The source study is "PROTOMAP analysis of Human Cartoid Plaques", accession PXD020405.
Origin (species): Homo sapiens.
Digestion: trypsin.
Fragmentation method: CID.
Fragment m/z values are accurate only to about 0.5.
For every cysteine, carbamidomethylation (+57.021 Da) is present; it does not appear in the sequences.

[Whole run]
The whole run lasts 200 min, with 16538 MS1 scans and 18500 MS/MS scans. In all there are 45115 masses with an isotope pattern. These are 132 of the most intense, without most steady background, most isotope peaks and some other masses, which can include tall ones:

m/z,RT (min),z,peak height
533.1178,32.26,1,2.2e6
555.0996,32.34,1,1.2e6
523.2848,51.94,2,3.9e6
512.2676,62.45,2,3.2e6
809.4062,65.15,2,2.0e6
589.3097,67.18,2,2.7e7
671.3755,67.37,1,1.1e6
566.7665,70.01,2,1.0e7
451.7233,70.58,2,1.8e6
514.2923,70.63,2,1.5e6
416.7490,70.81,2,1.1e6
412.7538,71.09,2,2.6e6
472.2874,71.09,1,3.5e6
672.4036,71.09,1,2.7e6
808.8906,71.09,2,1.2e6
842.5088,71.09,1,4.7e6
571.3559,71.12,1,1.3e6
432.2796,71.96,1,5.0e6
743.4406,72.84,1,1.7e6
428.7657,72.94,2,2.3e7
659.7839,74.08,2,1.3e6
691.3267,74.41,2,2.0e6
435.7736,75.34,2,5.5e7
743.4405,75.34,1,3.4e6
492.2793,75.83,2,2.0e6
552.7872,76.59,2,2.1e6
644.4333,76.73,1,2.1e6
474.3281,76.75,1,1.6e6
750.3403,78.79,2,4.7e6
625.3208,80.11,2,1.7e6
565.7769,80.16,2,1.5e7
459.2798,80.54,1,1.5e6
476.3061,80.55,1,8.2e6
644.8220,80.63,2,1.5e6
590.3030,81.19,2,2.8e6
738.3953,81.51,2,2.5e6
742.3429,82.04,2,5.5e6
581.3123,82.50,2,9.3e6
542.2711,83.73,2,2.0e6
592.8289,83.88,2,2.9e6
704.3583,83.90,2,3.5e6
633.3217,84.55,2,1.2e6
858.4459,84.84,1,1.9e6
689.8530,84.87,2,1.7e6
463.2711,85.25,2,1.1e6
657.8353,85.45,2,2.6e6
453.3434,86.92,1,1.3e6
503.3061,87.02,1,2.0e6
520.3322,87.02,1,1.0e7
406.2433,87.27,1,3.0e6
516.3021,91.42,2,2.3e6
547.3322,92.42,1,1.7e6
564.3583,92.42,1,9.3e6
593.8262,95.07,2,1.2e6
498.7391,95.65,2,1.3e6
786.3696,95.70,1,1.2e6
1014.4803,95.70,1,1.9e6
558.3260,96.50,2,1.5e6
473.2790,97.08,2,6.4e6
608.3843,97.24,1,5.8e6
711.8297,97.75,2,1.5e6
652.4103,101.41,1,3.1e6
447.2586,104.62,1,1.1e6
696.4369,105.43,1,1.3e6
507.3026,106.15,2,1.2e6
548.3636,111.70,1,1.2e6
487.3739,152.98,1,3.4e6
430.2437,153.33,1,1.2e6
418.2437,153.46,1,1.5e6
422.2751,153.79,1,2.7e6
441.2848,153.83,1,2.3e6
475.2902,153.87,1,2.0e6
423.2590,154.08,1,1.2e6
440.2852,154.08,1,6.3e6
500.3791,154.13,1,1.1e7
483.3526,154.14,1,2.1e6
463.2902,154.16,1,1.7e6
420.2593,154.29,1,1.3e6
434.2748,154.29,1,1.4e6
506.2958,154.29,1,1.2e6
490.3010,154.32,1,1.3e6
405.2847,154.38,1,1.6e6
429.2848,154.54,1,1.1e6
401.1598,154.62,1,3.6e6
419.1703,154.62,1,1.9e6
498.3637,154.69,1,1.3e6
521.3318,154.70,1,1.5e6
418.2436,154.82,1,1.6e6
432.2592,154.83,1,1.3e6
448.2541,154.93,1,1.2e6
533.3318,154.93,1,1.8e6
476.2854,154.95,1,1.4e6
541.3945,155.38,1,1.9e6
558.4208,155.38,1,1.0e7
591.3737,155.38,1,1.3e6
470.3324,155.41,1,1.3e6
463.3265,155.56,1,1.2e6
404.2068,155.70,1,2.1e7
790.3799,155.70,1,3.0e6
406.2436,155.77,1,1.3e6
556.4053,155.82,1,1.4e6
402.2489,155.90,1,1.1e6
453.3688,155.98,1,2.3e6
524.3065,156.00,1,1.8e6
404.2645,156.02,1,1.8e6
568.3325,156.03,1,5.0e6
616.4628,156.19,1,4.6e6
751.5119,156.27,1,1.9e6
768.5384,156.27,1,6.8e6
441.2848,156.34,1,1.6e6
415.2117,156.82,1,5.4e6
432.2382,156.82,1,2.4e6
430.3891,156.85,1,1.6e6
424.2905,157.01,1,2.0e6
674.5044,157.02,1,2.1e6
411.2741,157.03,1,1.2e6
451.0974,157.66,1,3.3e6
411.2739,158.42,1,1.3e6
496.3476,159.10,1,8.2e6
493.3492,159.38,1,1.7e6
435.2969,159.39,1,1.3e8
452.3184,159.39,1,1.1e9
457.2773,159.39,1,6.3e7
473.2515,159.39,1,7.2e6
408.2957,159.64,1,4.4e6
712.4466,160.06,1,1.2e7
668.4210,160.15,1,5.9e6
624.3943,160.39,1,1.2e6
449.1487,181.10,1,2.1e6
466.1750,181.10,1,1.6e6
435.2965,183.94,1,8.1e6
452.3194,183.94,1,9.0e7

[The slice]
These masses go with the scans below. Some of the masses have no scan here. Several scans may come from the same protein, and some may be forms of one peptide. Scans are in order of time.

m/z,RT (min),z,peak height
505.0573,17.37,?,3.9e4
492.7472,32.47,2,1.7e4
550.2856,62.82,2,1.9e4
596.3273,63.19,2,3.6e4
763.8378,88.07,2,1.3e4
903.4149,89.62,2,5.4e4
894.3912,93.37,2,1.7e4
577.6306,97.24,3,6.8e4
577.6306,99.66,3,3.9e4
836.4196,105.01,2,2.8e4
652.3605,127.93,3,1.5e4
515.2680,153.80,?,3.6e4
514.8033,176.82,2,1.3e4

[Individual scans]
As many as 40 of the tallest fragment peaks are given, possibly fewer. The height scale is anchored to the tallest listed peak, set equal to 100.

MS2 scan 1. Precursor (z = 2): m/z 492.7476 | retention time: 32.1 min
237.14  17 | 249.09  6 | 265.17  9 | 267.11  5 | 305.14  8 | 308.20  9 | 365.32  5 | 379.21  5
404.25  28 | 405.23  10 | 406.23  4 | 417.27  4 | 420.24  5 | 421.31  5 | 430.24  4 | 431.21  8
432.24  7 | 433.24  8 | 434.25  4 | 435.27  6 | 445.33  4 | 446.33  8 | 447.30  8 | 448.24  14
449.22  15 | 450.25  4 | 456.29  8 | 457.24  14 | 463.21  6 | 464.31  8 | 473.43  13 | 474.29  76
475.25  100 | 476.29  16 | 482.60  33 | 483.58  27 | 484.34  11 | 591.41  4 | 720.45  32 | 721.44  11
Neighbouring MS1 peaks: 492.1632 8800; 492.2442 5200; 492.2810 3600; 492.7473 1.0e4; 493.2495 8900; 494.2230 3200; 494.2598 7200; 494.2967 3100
Fragment matches: nothing assigned
Interpretation: unknown

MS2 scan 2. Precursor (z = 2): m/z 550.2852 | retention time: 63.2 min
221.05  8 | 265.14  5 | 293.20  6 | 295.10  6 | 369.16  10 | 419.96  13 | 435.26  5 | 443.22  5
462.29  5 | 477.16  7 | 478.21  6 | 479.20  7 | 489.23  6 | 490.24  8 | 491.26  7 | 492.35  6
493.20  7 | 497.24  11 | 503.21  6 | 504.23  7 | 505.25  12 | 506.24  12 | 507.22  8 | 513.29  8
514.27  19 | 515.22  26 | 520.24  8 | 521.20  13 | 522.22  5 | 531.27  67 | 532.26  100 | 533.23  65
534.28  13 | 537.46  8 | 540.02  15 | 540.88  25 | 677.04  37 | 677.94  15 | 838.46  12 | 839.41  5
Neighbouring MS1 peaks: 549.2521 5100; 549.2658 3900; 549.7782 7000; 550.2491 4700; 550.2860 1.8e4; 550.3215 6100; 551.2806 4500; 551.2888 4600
Fragment matches: 490.24: y4, 479.20: b4
Interpretation: LFSMMKTNK 0.90
From: Leucine-rich repeat transmembrane protein CCDC168 (CCDC168, Q8NDH2)

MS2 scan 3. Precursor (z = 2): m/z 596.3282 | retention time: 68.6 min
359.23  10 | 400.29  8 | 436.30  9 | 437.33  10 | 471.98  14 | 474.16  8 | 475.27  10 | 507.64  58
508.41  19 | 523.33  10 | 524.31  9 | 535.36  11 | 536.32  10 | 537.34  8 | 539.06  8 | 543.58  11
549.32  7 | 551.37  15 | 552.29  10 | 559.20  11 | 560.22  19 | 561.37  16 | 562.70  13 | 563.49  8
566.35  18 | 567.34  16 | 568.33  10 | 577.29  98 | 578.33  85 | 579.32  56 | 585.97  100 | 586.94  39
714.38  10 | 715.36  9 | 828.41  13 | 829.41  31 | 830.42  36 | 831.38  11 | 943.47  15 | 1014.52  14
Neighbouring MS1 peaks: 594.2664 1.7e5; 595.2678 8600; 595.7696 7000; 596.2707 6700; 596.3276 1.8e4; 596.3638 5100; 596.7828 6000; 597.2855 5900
Fragment matches: nothing assigned
Interpretation: none found

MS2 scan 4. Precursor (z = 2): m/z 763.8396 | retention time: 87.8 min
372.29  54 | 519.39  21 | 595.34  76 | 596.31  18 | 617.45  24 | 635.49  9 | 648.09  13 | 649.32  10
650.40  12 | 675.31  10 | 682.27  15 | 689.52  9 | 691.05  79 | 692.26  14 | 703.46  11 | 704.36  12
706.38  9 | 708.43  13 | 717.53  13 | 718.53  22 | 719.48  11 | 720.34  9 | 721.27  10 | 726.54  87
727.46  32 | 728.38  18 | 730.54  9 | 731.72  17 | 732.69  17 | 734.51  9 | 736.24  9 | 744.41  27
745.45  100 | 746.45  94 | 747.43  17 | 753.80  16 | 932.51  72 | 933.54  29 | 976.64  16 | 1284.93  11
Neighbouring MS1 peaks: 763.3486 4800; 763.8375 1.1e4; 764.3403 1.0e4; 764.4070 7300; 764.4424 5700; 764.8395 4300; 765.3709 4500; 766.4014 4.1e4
Fragment matches: 650.40: y7, 932.51: y10 +PGQ, 706.38: y14^2, 595.34: b5, 976.64: b9, 617.45: b12^2 +DAA, 691.05: b13^2 +M[+15.9949], 726.54: b14^2 +A, 596.31: b5 iso1, 933.54: y10 iso1
Interpretation: DWHGVPGQVDAAM[+15.9949]AG 0.98
From: Vitronectin (VTN, P04004)

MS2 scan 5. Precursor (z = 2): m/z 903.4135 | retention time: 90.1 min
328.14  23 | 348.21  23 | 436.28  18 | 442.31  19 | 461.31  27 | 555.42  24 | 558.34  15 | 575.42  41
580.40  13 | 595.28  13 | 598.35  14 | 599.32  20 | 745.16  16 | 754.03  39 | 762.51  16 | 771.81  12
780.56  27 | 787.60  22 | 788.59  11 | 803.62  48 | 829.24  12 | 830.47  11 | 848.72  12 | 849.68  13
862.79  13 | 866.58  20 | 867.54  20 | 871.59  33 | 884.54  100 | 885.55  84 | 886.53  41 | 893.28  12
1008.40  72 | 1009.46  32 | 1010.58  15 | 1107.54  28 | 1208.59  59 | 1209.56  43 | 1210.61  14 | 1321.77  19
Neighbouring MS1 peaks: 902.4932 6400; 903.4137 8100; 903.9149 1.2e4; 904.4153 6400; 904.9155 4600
Fragment matches: 436.28: y4, 599.32: y5 +Y, 762.51: y6 +M[+31.9898], 893.28: y7 +M, 1008.40: y8 +D, 1107.54: y9 +V, 1208.59: y10 +T, 1321.77: y11 +I, 754.03: y13^2 +GQ, 803.62: y14^2 +V, 598.35: b6, 580.40: b6-18, 780.56: b8-18, 1009.46: y8 iso1, 1209.56: y10 iso1
Interpretation: TVVGQITVDMM[+31.9898]YGGM[+15.9949]R 0.80; else TVVGQITVDM[+31.9898]MYGGM[+15.9949]R 0.10
From: Citrate synthase, mitochondrial (CS, O75390)

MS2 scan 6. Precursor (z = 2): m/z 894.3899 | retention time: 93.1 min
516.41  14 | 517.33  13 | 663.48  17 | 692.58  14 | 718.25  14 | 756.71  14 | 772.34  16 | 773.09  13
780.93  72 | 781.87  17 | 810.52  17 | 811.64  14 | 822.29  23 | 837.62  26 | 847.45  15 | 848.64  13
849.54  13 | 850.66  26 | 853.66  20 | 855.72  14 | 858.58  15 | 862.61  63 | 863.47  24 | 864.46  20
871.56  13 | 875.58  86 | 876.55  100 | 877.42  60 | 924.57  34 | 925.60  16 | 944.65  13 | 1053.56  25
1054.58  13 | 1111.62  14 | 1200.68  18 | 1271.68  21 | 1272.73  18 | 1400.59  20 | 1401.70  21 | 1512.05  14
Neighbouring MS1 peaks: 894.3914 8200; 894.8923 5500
Fragment matches: 516.41: y4, 663.48: y5 +M[+15.9949], 810.52: y6 +F, 924.57: y7 +N, 1053.56: y8 +E, 1200.68: y9 +M[+15.9949], 1271.68: y10 +A, 780.93: y12^2 +CE, 837.62: y13^2 +L, 517.33: b4, 864.46: b7 +AM[+15.9949]E, 1400.59: b11, 718.25: b6-17, 847.45: b7-17, 925.60: y7 iso1, 1054.58: y8 iso1, 1272.73: y10 iso1, 1401.70: b11 iso1
Interpretation: NLCEAM[+15.9949]ENFM[+15.9949]QQLK 0.99
From: C4b-binding protein beta chain (C4BPB, P20851)

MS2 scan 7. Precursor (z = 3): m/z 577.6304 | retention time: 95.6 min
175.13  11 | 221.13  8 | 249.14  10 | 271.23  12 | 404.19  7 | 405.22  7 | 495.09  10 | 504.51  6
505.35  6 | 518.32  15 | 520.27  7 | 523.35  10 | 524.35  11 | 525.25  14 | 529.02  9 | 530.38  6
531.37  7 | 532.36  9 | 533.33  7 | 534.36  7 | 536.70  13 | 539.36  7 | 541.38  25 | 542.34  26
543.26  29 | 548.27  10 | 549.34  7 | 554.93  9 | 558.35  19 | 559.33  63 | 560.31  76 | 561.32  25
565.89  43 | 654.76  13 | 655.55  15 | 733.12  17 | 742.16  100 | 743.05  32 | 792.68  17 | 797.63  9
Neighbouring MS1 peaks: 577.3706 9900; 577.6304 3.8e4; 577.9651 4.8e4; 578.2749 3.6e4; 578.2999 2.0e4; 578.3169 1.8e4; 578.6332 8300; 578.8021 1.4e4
Fragment matches: nothing assigned
Interpretation: none found

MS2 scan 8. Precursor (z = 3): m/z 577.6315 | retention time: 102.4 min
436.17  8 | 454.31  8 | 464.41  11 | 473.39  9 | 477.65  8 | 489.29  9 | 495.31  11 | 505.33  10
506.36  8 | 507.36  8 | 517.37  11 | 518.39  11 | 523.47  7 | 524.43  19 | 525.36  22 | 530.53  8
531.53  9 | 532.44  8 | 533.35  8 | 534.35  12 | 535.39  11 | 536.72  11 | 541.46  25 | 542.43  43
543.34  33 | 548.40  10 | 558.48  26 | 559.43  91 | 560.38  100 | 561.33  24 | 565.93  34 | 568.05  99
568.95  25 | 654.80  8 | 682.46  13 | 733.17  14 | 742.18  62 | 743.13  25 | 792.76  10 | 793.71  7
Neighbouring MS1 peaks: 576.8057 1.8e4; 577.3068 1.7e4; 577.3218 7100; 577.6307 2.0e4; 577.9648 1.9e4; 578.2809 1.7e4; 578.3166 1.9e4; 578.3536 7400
Fragment matches: nothing assigned
Interpretation: not identified

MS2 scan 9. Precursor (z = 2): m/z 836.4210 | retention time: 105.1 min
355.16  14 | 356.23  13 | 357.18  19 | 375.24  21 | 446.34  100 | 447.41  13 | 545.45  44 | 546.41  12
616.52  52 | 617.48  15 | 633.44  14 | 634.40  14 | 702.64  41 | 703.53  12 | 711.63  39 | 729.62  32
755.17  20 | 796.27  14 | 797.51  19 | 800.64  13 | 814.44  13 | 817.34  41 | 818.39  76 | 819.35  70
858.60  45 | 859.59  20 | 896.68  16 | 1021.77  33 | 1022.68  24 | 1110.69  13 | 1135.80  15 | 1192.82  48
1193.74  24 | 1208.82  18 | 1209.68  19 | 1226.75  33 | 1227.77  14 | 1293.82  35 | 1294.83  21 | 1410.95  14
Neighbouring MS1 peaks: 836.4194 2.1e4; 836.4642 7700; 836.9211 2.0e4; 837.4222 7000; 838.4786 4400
Fragment matches: 375.24: y3 +LSR, 446.34: y4 +A, 545.45: y5 +V, 616.52: y6 +A, 729.62: y7 +L, 858.60: y8 +E, 1021.77: y9 +Y, 1135.80: y10 +N, 1192.82: y11 +G, 1293.82: y12 +T, 711.63: y13^2 +Q, 755.17: y14^2 +S, 814.44: b7, 1226.75: b11, 1410.95: b13 +AL, 633.44: b6-18, 634.40: b6-17, 797.51: b7-17, 1110.69: b10-17, 1209.68: b11-17, 447.41: y4 iso1, 546.41: y5 iso1, 617.48: y6 iso1, 859.59: y8 iso1, 1022.68: y9 iso1, 1193.74: y11 iso1, 1227.77: b11 iso1, 1294.83: y12 iso1
Interpretation: YSQTGNYELAVALSR 0.99
From: Dolichyl-diphosphooligosaccharide--protein glycosyltransferase 48 kDa subunit (DDOST, P39656)

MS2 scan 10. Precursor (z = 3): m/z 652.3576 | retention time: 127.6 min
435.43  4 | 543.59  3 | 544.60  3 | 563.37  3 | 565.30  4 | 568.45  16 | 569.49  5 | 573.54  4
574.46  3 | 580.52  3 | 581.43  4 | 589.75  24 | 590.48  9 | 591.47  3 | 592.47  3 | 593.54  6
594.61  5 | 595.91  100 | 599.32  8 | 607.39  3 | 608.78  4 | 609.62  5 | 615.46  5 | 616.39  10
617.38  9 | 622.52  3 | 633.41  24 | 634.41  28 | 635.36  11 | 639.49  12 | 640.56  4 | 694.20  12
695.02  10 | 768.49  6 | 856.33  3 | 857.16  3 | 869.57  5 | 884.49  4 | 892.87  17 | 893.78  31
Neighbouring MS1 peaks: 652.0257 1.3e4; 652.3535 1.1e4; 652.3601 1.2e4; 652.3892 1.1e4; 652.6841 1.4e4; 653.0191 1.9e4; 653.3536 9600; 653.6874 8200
Fragment matches: 616.39: y5, 893.78: y14^2
Interpretation: [-17.0265]-QGRLQFRPPFEEIRAK 0.55
From: Cytoplasmic dynein 2 heavy chain 1 (DYNC2H1, Q8NCM8), if the peptide is right

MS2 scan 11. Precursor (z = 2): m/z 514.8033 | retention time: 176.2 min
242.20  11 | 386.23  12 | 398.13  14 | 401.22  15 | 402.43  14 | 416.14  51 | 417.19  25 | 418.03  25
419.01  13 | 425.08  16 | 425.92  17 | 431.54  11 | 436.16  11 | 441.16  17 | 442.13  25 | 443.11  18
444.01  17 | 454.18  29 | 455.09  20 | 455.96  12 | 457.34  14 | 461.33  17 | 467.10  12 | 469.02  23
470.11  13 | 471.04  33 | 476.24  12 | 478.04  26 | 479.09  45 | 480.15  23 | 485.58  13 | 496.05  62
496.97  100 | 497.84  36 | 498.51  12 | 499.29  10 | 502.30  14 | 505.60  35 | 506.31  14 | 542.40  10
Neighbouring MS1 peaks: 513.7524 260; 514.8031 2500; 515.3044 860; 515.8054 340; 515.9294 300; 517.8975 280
Fragment matches: 505.60: parent-18^2
Interpretation: RSQVWKPK 0.45; else AASRRAIQR 0.05
From: Methylmalonic aciduria type A protein, mitochondrial (MMAA, Q8IVH4), if the peptide is right

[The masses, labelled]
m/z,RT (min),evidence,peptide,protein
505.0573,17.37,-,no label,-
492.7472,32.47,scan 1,no label,-
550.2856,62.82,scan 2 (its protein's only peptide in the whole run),LFSMMKTNK,CCDC168 (rests on one peptide)
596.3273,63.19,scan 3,no label,-
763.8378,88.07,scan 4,DWHGVPGQVDAAM[+15.9949]AG,VTN
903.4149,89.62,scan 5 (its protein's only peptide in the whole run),TVVGQITVDMM[+31.9898]YGGM[+15.9949]R (site uncertain),CS (rests on one peptide)
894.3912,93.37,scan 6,NLCEAM[+15.9949]ENFM[+15.9949]QQLK,C4BPB
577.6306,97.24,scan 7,no label,-
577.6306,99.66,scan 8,no label,-
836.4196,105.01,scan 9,YSQTGNYELAVALSR,DDOST
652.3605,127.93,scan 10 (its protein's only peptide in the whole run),[-17.0265]-QGRLQFRPPFEEIRAK (uncertain),"DYNC2H1, if the peptide is right (rests on one peptide)"
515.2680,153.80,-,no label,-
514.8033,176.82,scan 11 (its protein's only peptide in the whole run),RSQVWKPK (only a guess),"MMAA, if the peptide is right (rests on one peptide)"